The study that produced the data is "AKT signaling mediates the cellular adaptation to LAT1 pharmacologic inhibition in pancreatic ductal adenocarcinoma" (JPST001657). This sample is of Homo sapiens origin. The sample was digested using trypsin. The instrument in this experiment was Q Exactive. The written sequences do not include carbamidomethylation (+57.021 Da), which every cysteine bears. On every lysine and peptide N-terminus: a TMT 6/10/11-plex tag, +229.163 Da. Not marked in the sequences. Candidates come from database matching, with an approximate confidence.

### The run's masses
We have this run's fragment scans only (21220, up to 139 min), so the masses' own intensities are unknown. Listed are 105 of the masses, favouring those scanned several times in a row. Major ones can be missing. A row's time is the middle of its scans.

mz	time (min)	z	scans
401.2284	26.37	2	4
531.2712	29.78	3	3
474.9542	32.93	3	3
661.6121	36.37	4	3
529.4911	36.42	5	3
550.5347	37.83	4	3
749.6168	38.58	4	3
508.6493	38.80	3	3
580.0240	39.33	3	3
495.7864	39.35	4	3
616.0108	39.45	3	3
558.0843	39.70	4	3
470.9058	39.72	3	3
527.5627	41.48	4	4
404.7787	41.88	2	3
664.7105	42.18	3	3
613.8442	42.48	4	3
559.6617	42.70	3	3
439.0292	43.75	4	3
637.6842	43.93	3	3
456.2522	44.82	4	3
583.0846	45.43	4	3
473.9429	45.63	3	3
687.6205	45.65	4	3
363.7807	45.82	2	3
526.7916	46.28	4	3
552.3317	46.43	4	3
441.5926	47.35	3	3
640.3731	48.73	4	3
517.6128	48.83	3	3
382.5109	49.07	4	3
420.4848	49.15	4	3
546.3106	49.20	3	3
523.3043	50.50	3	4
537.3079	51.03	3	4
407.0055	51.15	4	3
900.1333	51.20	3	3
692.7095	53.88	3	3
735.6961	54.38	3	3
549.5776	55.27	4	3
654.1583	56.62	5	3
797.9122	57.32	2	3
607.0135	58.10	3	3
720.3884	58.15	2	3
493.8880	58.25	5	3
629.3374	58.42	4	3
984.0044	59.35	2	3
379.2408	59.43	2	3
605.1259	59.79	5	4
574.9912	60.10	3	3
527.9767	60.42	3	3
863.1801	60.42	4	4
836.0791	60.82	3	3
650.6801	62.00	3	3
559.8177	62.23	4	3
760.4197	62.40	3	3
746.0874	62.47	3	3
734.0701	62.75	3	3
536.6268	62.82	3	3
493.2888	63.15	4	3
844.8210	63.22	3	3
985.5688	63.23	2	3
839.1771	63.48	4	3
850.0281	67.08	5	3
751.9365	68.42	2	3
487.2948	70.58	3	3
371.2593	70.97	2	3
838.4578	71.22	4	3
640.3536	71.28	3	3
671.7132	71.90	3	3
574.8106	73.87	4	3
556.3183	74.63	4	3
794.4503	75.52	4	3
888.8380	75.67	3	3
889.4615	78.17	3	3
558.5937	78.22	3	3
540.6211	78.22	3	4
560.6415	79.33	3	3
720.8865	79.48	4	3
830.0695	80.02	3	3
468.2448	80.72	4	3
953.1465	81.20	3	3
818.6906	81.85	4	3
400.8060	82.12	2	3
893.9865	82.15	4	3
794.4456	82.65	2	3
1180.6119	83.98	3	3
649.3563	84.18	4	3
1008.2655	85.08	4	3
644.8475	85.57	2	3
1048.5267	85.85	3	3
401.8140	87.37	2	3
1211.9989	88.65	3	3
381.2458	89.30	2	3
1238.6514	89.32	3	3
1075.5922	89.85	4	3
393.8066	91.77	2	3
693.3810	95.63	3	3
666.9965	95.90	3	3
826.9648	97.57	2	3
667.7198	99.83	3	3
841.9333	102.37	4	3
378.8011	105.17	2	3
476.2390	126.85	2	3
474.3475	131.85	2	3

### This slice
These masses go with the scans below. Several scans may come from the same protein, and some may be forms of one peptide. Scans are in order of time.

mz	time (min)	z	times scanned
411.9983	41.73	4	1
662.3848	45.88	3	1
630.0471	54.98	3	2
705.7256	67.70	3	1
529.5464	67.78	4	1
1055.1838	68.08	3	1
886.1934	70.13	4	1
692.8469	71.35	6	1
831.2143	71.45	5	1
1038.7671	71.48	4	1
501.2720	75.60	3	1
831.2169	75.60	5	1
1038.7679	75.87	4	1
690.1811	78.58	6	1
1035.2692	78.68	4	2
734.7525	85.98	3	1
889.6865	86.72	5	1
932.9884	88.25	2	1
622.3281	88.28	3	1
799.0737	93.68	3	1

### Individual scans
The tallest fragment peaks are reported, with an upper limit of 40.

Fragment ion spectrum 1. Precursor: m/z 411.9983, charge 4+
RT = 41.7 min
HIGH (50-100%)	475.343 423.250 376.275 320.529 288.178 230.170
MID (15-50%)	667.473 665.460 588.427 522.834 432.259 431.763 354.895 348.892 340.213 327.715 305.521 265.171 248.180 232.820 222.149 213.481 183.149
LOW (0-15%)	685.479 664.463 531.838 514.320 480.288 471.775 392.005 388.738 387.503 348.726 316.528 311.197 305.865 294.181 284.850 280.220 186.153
Putative IDs: {"GRPRPS(ph)PLVK": "99%"}
What each peak is:
b2^2+ 222.149
whole tag 230.170
b4^3+ 232.820
b5^3+ 265.171
b4-17^2+ 340.213
b4^2+ 348.726
y1 376.275
prec-98^4+ 387.503
b5-17^2+ 388.738
b6-98^2+ 431.763
y2 475.343
b7-98^2+ 480.288
y3 588.427
y4-18 667.473
y4 685.479

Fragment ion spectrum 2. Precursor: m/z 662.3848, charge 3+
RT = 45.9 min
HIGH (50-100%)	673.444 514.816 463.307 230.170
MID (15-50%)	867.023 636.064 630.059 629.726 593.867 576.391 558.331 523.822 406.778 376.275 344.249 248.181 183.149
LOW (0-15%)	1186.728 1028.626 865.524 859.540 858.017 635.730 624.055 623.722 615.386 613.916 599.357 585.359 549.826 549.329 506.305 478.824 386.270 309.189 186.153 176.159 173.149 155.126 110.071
Putative IDs: {"RKS(ph)TDSVPISK": "95%"}
What each peak is:
whole tag 230.170
y1 376.275
b1 386.270
b3-98^2+ 406.778
y2 463.307
b5-98^2+ 514.816
b6-98^2+ 558.331
y3 576.391
prec-98^3+ 629.726
prec-98^3+ 13C 630.059
y4 673.444
y6 859.540
b5-98 1028.626

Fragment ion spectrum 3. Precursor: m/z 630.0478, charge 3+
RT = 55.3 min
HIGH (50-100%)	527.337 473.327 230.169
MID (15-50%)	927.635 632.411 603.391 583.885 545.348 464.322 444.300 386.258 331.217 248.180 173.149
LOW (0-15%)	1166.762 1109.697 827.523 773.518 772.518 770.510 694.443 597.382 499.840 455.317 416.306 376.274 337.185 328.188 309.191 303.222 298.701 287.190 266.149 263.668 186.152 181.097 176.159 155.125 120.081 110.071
Putative IDs: {"TIT(ph)PPAAPKPK": "99%"}
What each peak is:
whole tag 230.169
internal PPA 266.149
a1 303.222
b1 331.217
internal PPAA 337.185
y1 376.274
a2 416.306
b2 444.300
y2-18 455.317
y4^2+ 464.322
y2 473.327
y5^2+ 499.840
b3-98 527.337
y7^2+ 583.885
prec-98^3+ 597.382
y8^2+ 632.411
internal PAAPK 694.443
y4 927.635
y7 1166.762

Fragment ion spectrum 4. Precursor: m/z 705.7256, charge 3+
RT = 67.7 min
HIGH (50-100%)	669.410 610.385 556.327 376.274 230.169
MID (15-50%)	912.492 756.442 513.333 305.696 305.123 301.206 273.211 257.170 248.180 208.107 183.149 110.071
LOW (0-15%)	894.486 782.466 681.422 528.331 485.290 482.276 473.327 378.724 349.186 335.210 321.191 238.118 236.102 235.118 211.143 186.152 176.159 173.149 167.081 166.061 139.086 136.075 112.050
Putative IDs: {"APSALSSS(ph)PLLTAPHK": "85%", "APSALSS(ph)SPLLTAPHK": "10%"}
What each peak is under the best match:
imm. H 110.071
internal PL-28 183.149
internal PL 211.143
whole tag 230.169
internal PH 235.118
y2^2+ 257.170
a1 273.211
b1 301.206
y3^2+ 305.696
y1 376.274
b3 485.290
y2 513.333
a4 528.331
b4 556.327
y3 610.385
b5 669.410
y4 681.422
b6 756.442
y5 782.466
b8-98 912.492

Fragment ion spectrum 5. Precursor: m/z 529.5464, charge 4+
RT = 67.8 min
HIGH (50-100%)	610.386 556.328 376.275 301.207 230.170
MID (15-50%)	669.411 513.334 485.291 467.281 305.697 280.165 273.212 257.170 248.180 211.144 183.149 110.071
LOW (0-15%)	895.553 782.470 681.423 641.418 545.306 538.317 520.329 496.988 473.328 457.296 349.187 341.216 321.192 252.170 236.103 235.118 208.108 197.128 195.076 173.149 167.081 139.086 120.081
The same neutral mass as scan 4, in a different charge state and at about the same time. Shared peaks include that scan's b5, y1, y2, y2^2+, y3, y3^2+, y4 and y5.
Putative IDs: {"APSALSSS(ph)PLLTAPHK": "65%", "APSALSS(ph)SPLLTAPHK": "15%", "APSALS(ph)SSPLLTAPHK": "15%"}
What each peak is under the best match:
imm. H 110.071
internal PL-28 183.149
internal PL 211.144
whole tag 230.170
internal PH 235.118
y2^2+ 257.170
a1 273.212
b1 301.207
y3^2+ 305.697
y4^2+ 341.216
y1 376.275
a3 457.296
b3-18 467.281
b3 485.291
y2 513.334
b4-18 538.317
b4 556.328
y3 610.386
a5 641.418
b5 669.411
y4 681.423
y5 782.470
y6 895.553

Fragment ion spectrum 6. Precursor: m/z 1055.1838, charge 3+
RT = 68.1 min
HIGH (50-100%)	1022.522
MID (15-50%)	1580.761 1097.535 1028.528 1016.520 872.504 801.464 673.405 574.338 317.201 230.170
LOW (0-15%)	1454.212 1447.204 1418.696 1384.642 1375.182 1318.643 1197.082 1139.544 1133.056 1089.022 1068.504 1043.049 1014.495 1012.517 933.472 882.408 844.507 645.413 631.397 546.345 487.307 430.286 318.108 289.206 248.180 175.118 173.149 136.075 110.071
Putative IDs: {"SLGSVQAPS(ph)YGARPVSSAASVYAGAGGSGSR": "99%"}
What each peak is:
imm. Y 136.075
y1 175.118
whole tag 230.170
a1 289.206
b1 317.201
b2 430.286
b3 487.307
a4 546.345
b4 574.338
a5 645.413
b5 673.405
b6 801.464
a7 844.507
b7 872.504
y10 882.408
y22^2+ 1014.495
prec-98^3+ 1022.522
b20-98^2+ 1043.049
y12 1068.504
y24-98^2+ 1097.535
b21-17^2+ 1133.056
y13 1139.544
y26-98^2+ 1197.082
y29-98^2+ 1318.643
y30-98^2+ 1375.182
y16 1384.642
y18 1580.761

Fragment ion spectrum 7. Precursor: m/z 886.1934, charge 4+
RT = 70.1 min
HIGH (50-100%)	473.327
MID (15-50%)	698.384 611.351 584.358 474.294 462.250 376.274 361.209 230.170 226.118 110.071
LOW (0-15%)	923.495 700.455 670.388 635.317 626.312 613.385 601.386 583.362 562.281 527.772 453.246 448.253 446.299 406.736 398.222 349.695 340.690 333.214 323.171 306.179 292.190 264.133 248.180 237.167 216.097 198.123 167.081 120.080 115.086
Putative IDs: {"MIHSPQMS(ph)QFQSLTHQSPPQQNVQPK": "50%", "MIHSPQMSQFQSLTHQS(ph)PPQQNVQPK": "35%", "MIHSPQMSQFQS(ph)LTHQSPPQQNVQPK": "5%", "MIHSPQMSQFQSLT(ph)HQSPPQQNVQPK": "5%"}
What each peak is under the best match:
imm. H 110.071
imm. F 120.080
internal PQ-28 198.123
internal QS 216.097
internal PQ 226.118
whole tag 230.170
y2^2+ 237.167
b3^2+ 306.179
internal PPQ 323.171
a1 333.214
b4-18^2+ 340.690
b4^2+ 349.695
b1 361.209
y1 376.274
b5^2+ 398.222
a2 446.299
b6-18^2+ 453.246
b6^2+ 462.250
y2 473.327
b2 474.294
b7^2+ 527.772
b8-98^2+ 562.281
a3 583.362
y3-17 584.358
y3 601.386
b3 611.351
b9-98^2+ 626.312
a4 670.388
b4 698.384
y4 700.455
b6 923.495

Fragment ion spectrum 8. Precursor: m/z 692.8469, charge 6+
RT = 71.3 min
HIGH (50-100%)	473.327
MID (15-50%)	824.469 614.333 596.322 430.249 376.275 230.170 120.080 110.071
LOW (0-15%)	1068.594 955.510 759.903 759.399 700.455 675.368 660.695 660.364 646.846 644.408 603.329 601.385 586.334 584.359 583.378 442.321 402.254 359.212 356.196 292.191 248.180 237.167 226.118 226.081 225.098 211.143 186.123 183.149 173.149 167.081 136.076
Putative IDs: {"EAPSPLMIHSPQM(ox)SQFQSLTHQS(ph)PPQQNVQPK": "60%", "EAPSPLMIHSPQM(ox)SQFQS(ph)LTHQSPPQQNVQPK": "10%", "EAPSPLMIHSPQM(ox)S(ph)QFQSLTHQSPPQQNVQPK": "10%", "EAPSPLMIHSPQM(ox)SQFQSLT(ph)HQSPPQQNVQPK": "5%"}
What each peak is under the best match:
imm. H 110.071
imm. F 120.080
internal PL-28 183.149
internal PL 211.143
internal HS 225.098
internal PQ 226.118
whole tag 230.170
y2^2+ 237.167
b1 359.212
y1 376.275
a2 402.254
b2 430.249
y2 473.327
y3-18 583.378
y3-17 584.359
a4 586.334
b4-18 596.322
y3 601.385
b9^2+ 603.329
b4 614.333
b10^2+ 646.846
y4 700.455
b12^2+ 759.399
b12^2+ 13C 759.903
b6 824.469
b7 955.510
b8 1068.594

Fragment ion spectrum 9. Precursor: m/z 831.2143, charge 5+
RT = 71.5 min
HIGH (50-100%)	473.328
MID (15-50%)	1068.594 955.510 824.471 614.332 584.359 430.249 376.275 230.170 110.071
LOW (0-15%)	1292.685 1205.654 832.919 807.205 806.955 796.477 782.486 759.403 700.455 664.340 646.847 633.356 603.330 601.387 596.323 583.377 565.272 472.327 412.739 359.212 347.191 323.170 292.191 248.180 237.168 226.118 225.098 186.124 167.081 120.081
Putative IDs: {"EAPSPLMIHSPQM(ox)SQFQSLTHQS(ph)PPQQNVQPK": "65%", "EAPSPLMIHSPQM(ox)SQFQS(ph)LTHQSPPQQNVQPK": "10%", "EAPSPLMIHSPQM(ox)SQFQSLT(ph)HQSPPQQNVQPK": "10%", "EAPSPLMIHSPQM(ox)S(ph)QFQSLTHQSPPQQNVQPK": "5%"}
What each peak is under the best match:
imm. H 110.071
imm. F 120.081
internal HS 225.098
internal PQ 226.118
whole tag 230.170
y2^2+ 237.168
internal PPQ 323.170
b1 359.212
y1 376.275
b2 430.249
y2 473.328
internal PPQQN 565.272
y3-18 583.377
y3-17 584.359
b4-18 596.323
y3 601.387
b9^2+ 603.330
b4 614.332
b10^2+ 646.847
internal PPQQNV 664.340
y4 700.455
b12^2+ 759.403
a6 796.477
b6 824.471
b13^2+ 832.919
b7 955.510
b8 1068.594
b9 1205.654
b10 1292.685

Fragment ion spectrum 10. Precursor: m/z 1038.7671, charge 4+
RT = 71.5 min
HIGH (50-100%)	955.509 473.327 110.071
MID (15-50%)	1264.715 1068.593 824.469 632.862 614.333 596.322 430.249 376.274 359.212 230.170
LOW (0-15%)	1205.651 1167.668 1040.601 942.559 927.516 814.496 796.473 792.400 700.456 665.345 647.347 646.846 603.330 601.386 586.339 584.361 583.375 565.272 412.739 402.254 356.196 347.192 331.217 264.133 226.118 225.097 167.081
Putative IDs: {"EAPSPLMIHSPQM(ox)SQFQSLTHQS(ph)PPQQNVQPK": "50%", "EAPSPLMIHSPQM(ox)S(ph)QFQSLTHQSPPQQNVQPK": "15%", "EAPSPLMIHSPQM(ox)SQFQS(ph)LTHQSPPQQNVQPK": "15%", "EAPSPLMIHSPQM(ox)SQFQSLT(ph)HQSPPQQNVQPK": "10%"}
What each peak is under the best match:
imm. H 110.071
internal HS 225.097
internal PQ 226.118
whole tag 230.170
a1 331.217
b1 359.212
y1 376.274
a2 402.254
b2 430.249
y2 473.327
internal PPQQN 565.272
y3-18 583.375
y3-17 584.361
a4 586.339
b4-18 596.322
y3 601.386
b9^2+ 603.330
b4 614.333
y9^2+ 632.862
b10^2+ 646.846
b10^2+ 13C 647.347
y4 700.456
a6 796.473
y5 814.496
b6 824.469
a7 927.516
y6 942.559
b7 955.509
a8 1040.601
b8 1068.593
y8 1167.668
b9 1205.651
y9 1264.715

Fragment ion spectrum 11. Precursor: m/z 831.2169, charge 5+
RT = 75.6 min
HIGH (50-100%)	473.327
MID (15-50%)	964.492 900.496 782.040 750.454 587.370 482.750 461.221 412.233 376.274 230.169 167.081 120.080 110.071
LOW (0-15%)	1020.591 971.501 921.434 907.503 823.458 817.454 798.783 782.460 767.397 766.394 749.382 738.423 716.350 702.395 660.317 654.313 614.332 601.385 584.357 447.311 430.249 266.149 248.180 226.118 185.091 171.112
Putative IDs: {"EAPSPLM(ox)IHSPQMSQFQSLTHQS(ph)PPQQNVQPK": "55%", "EAPSPLM(ox)IHS(ph)PQMSQFQSLTHQSPPQQNVQPK": "10%", "EAPSPLM(ox)IHSPQMSQFQS(ph)LTHQSPPQQNVQPK": "10%", "EAPSPLM(ox)IHSPQMS(ph)QFQSLTHQSPPQQNVQPK": "10%"}
What each peak is under the best match:
imm. H 110.071
imm. F 120.080
internal PS-18 167.081
internal PS 185.091
internal PQ 226.118
whole tag 230.169
y1 376.274
b2-18 412.233
b2 430.249
y2 473.327
y3-17 584.357
y3 601.385
b4 614.332
b12^2+ 767.397
b7-64 907.503
b7 971.501
b8-64 1020.591

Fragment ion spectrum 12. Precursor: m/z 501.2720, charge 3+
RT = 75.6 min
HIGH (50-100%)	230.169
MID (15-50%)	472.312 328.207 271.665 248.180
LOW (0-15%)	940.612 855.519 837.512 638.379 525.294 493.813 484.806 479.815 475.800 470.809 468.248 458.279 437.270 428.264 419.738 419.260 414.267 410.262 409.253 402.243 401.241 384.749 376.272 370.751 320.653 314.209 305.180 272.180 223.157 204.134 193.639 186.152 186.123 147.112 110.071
Putative IDs: no confident match

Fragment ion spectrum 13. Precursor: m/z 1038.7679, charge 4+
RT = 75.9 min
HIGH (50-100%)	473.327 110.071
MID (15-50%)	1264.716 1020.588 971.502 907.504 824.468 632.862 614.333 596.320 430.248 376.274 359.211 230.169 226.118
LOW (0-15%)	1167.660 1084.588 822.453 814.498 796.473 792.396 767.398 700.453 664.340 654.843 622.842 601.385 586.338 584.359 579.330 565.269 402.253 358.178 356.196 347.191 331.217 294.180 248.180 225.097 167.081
Putative IDs: {"EAPSPLM(ox)IHSPQMSQFQSLTHQS(ph)PPQQNVQPK": "50%", "EAPSPLM(ox)IHSPQMS(ph)QFQSLTHQSPPQQNVQPK": "15%", "EAPSPLM(ox)IHSPQMSQFQS(ph)LTHQSPPQQNVQPK": "15%", "EAPSPLM(ox)IHSPQMSQFQSLT(ph)HQSPPQQNVQPK": "10%"}
What each peak is under the best match:
imm. H 110.071
internal HS 225.097
internal PQ 226.118
whole tag 230.169
a1 331.217
internal PLM(ox) 358.178
b1 359.211
y1 376.274
a2 402.253
b2 430.248
y2 473.327
internal PPQQN 565.269
y3-17 584.359
a4 586.338
b4-18 596.320
y3 601.385
b4 614.333
y9^2+ 632.862
b10^2+ 654.843
internal PPQQNV 664.340
y4 700.453
b12^2+ 767.398
a6 796.473
y5 814.498
b6 824.468
b7-64 907.504
b7 971.502
b8-64 1020.588
b8 1084.588
y8 1167.660
y9 1264.716

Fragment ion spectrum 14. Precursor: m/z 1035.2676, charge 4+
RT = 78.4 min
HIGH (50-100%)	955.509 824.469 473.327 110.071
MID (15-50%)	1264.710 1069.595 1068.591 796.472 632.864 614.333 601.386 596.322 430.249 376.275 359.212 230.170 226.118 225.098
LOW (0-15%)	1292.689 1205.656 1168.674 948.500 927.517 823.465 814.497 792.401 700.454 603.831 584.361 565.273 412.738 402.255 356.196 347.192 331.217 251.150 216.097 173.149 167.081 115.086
Putative IDs: {"EAPSPLMIHSPQMSQFQSLTHQS(ph)PPQQNVQPK as its M+2 isotope": "50%", "EAPSPLMIHSPQMS(ph)QFQSLTHQSPPQQNVQPK as its M+2 isotope": "10%", "EAPSPLMIHSPQMSQFQS(ph)LTHQSPPQQNVQPK as its M+2 isotope": "10%", "EAPSPLMIHSPQMSQFQSLT(ph)HQSPPQQNVQPK as its M+2 isotope": "10%"}
What each peak is under the best match:
imm. H 110.071
internal SQ 216.097
internal HS 225.098
internal PQ 226.118
whole tag 230.170
internal IH 251.150
a1 331.217
b1 359.212
y1 376.275
a2 402.255
b2 430.249
y2 473.327
internal PPQQN 565.273
y3-17 584.361
b4-18 596.322
y3 601.386
b4 614.333
y9^2+ 632.864
y4 700.454
a6 796.472
y5 814.497
b6 824.469
a7 927.517
b7 955.509
b8 1068.591
b8 13C 1069.595
b9 1205.656
y9 1264.710
b10 1292.689

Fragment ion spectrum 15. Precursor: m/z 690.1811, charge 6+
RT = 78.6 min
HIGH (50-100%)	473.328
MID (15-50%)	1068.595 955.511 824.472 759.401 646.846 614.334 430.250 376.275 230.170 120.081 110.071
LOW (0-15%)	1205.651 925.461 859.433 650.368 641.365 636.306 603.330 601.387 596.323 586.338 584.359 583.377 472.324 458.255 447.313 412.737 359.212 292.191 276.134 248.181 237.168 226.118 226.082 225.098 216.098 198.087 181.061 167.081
Putative IDs: {"EAPSPLMIHSPQMSQFQSLTHQS(ph)PPQQNVQPK": "40%", "EAPSPLMIHSPQMS(ph)QFQSLTHQSPPQQNVQPK": "40%", "EAPSPLMIHSPQMSQFQS(ph)LTHQSPPQQNVQPK": "5%"}
What each peak is under the best match:
imm. H 110.071
imm. F 120.081
internal SQ-18 198.087
internal SQ 216.098
internal HS 225.098
internal PQ 226.118
whole tag 230.170
y2^2+ 237.168
internal QF 276.134
b1 359.212
y1 376.275
b2 430.250
y2 473.328
y3-18 583.377
y3-17 584.359
a4 586.338
b4-18 596.323
y3 601.387
b9^2+ 603.330
b4 614.334
b10^2+ 646.846
b12^2+ 759.401
b6 824.472
b14-18^2+ 859.433
b7 955.511
b8 1068.595
b9 1205.651

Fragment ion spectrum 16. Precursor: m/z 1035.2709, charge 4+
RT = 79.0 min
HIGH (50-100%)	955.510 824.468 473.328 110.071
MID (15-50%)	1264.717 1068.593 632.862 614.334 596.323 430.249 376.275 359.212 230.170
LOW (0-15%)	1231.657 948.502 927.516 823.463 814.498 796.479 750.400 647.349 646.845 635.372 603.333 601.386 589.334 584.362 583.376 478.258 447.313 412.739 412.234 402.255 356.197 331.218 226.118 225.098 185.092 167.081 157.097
Putative IDs: {"EAPSPLMIHSPQMSQFQSLTHQS(ph)PPQQNVQPK as its M+2 isotope": "35%", "EAPSPLMIHS(ph)PQMSQFQSLTHQSPPQQNVQPK as its M+2 isotope": "30%", "EAPSPLMIHSPQMS(ph)QFQSLTHQSPPQQNVQPK as its M+2 isotope": "10%", "EAPSPLMIHSPQMSQFQS(ph)LTHQSPPQQNVQPK as its M+2 isotope": "10%"}
What each peak is under the best match:
imm. H 110.071
internal PS-28 157.097
internal PS-18 167.081
internal PS 185.092
internal HS 225.098
internal PQ 226.118
whole tag 230.170
a1 331.218
b1 359.212
y1 376.275
a2 402.255
b2-18 412.234
b2 430.249
y2 473.328
y3-18 583.376
y3-17 584.362
b4-18 596.323
y3 601.386
b9^2+ 603.333
b4 614.334
y9^2+ 632.862
b10^2+ 646.845
b10^2+ 13C 647.349
b12-18^2+ 750.400
a6 796.479
y5 814.498
b6 824.468
a7 927.516
b7 955.510
b8 1068.593
y9 1264.717

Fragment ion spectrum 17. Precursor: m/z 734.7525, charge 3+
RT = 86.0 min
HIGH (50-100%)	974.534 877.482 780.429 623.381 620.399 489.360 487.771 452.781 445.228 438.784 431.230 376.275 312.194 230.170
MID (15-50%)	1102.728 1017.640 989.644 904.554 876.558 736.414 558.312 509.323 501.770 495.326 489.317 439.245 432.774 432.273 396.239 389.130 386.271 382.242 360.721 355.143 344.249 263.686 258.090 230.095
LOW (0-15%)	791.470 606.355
Putative IDs: {"RPAS(ph)PALLLPPCMLK": "90%"}
What each peak is:
internal PC-28 230.095
whole tag 230.170
internal PC 258.090
b4-98^2+ 312.194
internal PPC 355.143
b5-98^2+ 360.721
y1 376.275
b1 386.271
internal PCM 389.130
b6-98^2+ 396.239
y5^2+ 439.245
b6^2+ 445.228
b7-98^2+ 452.781
y6^2+ 487.771
y2 489.360
b7^2+ 501.770
b8-98^2+ 509.323
b8^2+ 558.312
y3 620.399
b4-98 623.381
y4 780.429
b6-98 791.470
y5 877.482
b7-98 904.554
y6 974.534
b8-98 1017.640

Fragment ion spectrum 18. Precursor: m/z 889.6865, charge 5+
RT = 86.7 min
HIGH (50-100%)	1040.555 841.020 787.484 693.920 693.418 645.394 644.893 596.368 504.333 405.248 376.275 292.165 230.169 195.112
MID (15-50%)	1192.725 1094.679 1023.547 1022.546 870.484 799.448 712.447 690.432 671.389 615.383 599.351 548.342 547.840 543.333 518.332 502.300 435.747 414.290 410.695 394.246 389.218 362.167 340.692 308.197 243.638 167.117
Putative IDs: {"ALEQQAST(ph)PPPPPPPPLLPGSSAEPPPPPPPPPLPSVGAK as its M+2 isotope": "60%", "ALEQQAS(ph)TPPPPPPPPLLPGSSAEPPPPPPPPPLPSVGAK as its M+2 isotope": "25%"}
What each peak is under the best match:
internal PP-28 167.117
internal PP 195.112
whole tag 230.169
internal PPP 292.165
internal PPL 308.197
y1 376.275
internal PPPP 389.218
y6^2+ 394.246
internal PPPL 405.248
b2 414.290
internal PPPPL 502.300
y3 504.333
internal PPPLL 518.332
b3 543.333
y9^2+ 547.840
y9^2+ 13C 548.342
y10^2+ 596.368
internal PPPPPL 599.351
internal PPPPLL 615.383
y11^2+ 644.893
y11^2+ 13C 645.394
b4 671.389
y5 690.432
y12^2+ 693.418
y12^2+ 13C 693.920
y6 787.484
b5 799.448
b6 870.484
b8-98 1040.555
y9 1094.679

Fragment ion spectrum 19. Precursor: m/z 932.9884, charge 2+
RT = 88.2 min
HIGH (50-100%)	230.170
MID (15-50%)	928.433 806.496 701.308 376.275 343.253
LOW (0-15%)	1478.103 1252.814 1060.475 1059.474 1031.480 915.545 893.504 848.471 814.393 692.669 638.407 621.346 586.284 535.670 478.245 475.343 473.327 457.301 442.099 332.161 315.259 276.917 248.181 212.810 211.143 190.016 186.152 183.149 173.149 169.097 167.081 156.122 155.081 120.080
Putative IDs: {"LY(ph)DLNMPAYVK": "99%"}
What each peak is:
whole tag 230.170
a1 315.259
internal PAY 332.161
b1 343.253
y1 376.275
y2 475.343
b2 586.284
y3 638.407
b3 701.308
y5 806.496
b4 814.393
b5 928.433
a6 1031.480
b6 1059.474
b6 13C 1060.475

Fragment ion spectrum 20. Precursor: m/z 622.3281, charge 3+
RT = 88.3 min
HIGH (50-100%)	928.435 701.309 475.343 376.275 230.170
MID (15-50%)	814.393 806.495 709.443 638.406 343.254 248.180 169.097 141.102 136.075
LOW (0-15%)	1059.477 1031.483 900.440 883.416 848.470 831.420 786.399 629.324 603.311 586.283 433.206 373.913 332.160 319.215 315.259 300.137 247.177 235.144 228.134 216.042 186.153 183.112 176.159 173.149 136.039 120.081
Same neutral mass as scan 19, in a different charge state and at about the same time. Recurring here: scan 19's b3, b4, b5, b6, y1, y2, y3 and y5.
Putative IDs: {"LY(ph)DLNMPAYVK": "99%"}
What each peak is:
imm. Y 136.075
internal PA-28 141.102
internal PA 169.097
imm. Y(ph) 216.042
internal LN 228.134
whole tag 230.170
internal MPA 300.137
a1 315.259
internal PAY 332.160
b1 343.254
y1 376.275
y2 475.343
b2 586.283
y3 638.406
b3 701.309
y4 709.443
a4 786.399
y5 806.495
b4 814.393
a5 900.440
b5 928.435
a6 1031.483
b6 1059.477

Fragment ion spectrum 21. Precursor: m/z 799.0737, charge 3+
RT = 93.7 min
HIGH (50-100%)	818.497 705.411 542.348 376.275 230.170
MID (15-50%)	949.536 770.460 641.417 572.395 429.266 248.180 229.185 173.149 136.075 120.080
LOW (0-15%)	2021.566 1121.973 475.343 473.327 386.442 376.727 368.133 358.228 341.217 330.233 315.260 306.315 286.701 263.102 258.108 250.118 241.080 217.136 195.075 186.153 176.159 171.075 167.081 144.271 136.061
Putative IDs: {"QALYLMFDTSQES(ph)PVK": "98%"}
What each peak is:
imm. F 120.080
imm. Y 136.075
whole tag 230.170
internal QE 258.108
internal FD 263.102
y3^2+ 286.701
a1 330.233
b1 358.228
y1 376.275
b2 429.266
y2 475.343
b3 542.348
y3 572.395
y4-98 641.417
b4 705.411
y5-98 770.460
b5 818.497
b6 949.536

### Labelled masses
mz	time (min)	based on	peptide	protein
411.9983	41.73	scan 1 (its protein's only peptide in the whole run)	GRPRPS(ph)PLVK	INF2 (rests on one peptide)
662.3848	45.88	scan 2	RKS(ph)TDSVPISK	TACC2
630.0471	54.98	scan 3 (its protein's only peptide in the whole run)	TIT(ph)PPAAPKPK	PHF21A (rests on one peptide)
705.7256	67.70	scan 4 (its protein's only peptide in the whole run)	APSALSSS(ph)PLLTAPHK (site uncertain)	CREB3L2 (rests on one peptide)
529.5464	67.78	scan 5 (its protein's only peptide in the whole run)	APSALSSS(ph)PLLTAPHK (site uncertain)	CREB3L2 (rests on one peptide)
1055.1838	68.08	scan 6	SLGSVQAPS(ph)YGARPVSSAASVYAGAGGSGSR	KRT18 (or a close relative)
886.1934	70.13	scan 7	MIHSPQMS(ph)QFQSLTHQSPPQQNVQPK (site uncertain)	BRD4
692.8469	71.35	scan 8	EAPSPLMIHSPQM(ox)SQFQSLTHQS(ph)PPQQNVQPK (site uncertain)	BRD4
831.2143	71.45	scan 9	EAPSPLMIHSPQM(ox)SQFQSLTHQS(ph)PPQQNVQPK (site uncertain)	BRD4
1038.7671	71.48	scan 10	EAPSPLMIHSPQM(ox)SQFQSLTHQS(ph)PPQQNVQPK (site uncertain)	BRD4
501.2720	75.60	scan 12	not assigned	-
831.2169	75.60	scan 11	EAPSPLM(ox)IHSPQMSQFQSLTHQS(ph)PPQQNVQPK (uncertain)	BRD4, if the peptide is right
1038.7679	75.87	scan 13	EAPSPLM(ox)IHSPQMSQFQSLTHQS(ph)PPQQNVQPK (site uncertain)	BRD4
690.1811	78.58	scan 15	EAPSPLMIHSPQMSQFQSLTHQS(ph)PPQQNVQPK (site uncertain)	BRD4
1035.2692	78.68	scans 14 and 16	EAPSPLMIHSPQMSQFQSLTHQS(ph)PPQQNVQPK as its M+2 isotope (uncertain)	BRD4, if the peptide is right
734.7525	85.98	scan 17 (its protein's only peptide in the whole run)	RPAS(ph)PALLLPPCMLK	BRF2 (rests on one peptide)
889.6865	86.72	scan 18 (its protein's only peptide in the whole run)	ALEQQAST(ph)PPPPPPPPLLPGSSAEPPPPPPPPPLPSVGAK as its M+2 isotope (site uncertain)	INF2 (rests on one peptide)
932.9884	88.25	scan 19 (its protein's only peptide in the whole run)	LY(ph)DLNMPAYVK	NCK1 (rests on one peptide)
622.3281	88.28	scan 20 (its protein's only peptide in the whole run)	LY(ph)DLNMPAYVK	NCK1 (rests on one peptide)
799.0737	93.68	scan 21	QALYLMFDTSQES(ph)PVK	TACC2

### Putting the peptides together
- Scans 1 and 18: 2 peptides of Inverted formin-2 (INF2, Q27J81). These scans cover residues 346-355 and 413-452 of its 1249 residues.
- Scans 2 and 21: 2 peptides of Transforming acidic coiled-coil-containing protein 2 (TACC2, O95359). These scans cover residues 2070-2080 and 2545-2560 of its 2948 residues.
- Scans 7, 8, 9, 10, 13, 15 and 16: 2 peptides of Bromodomain-containing protein 4 (BRD4, O60885). These scans cover residues 1061-1092 of its 1362 residues. Scans 11 and 14 may belong here too.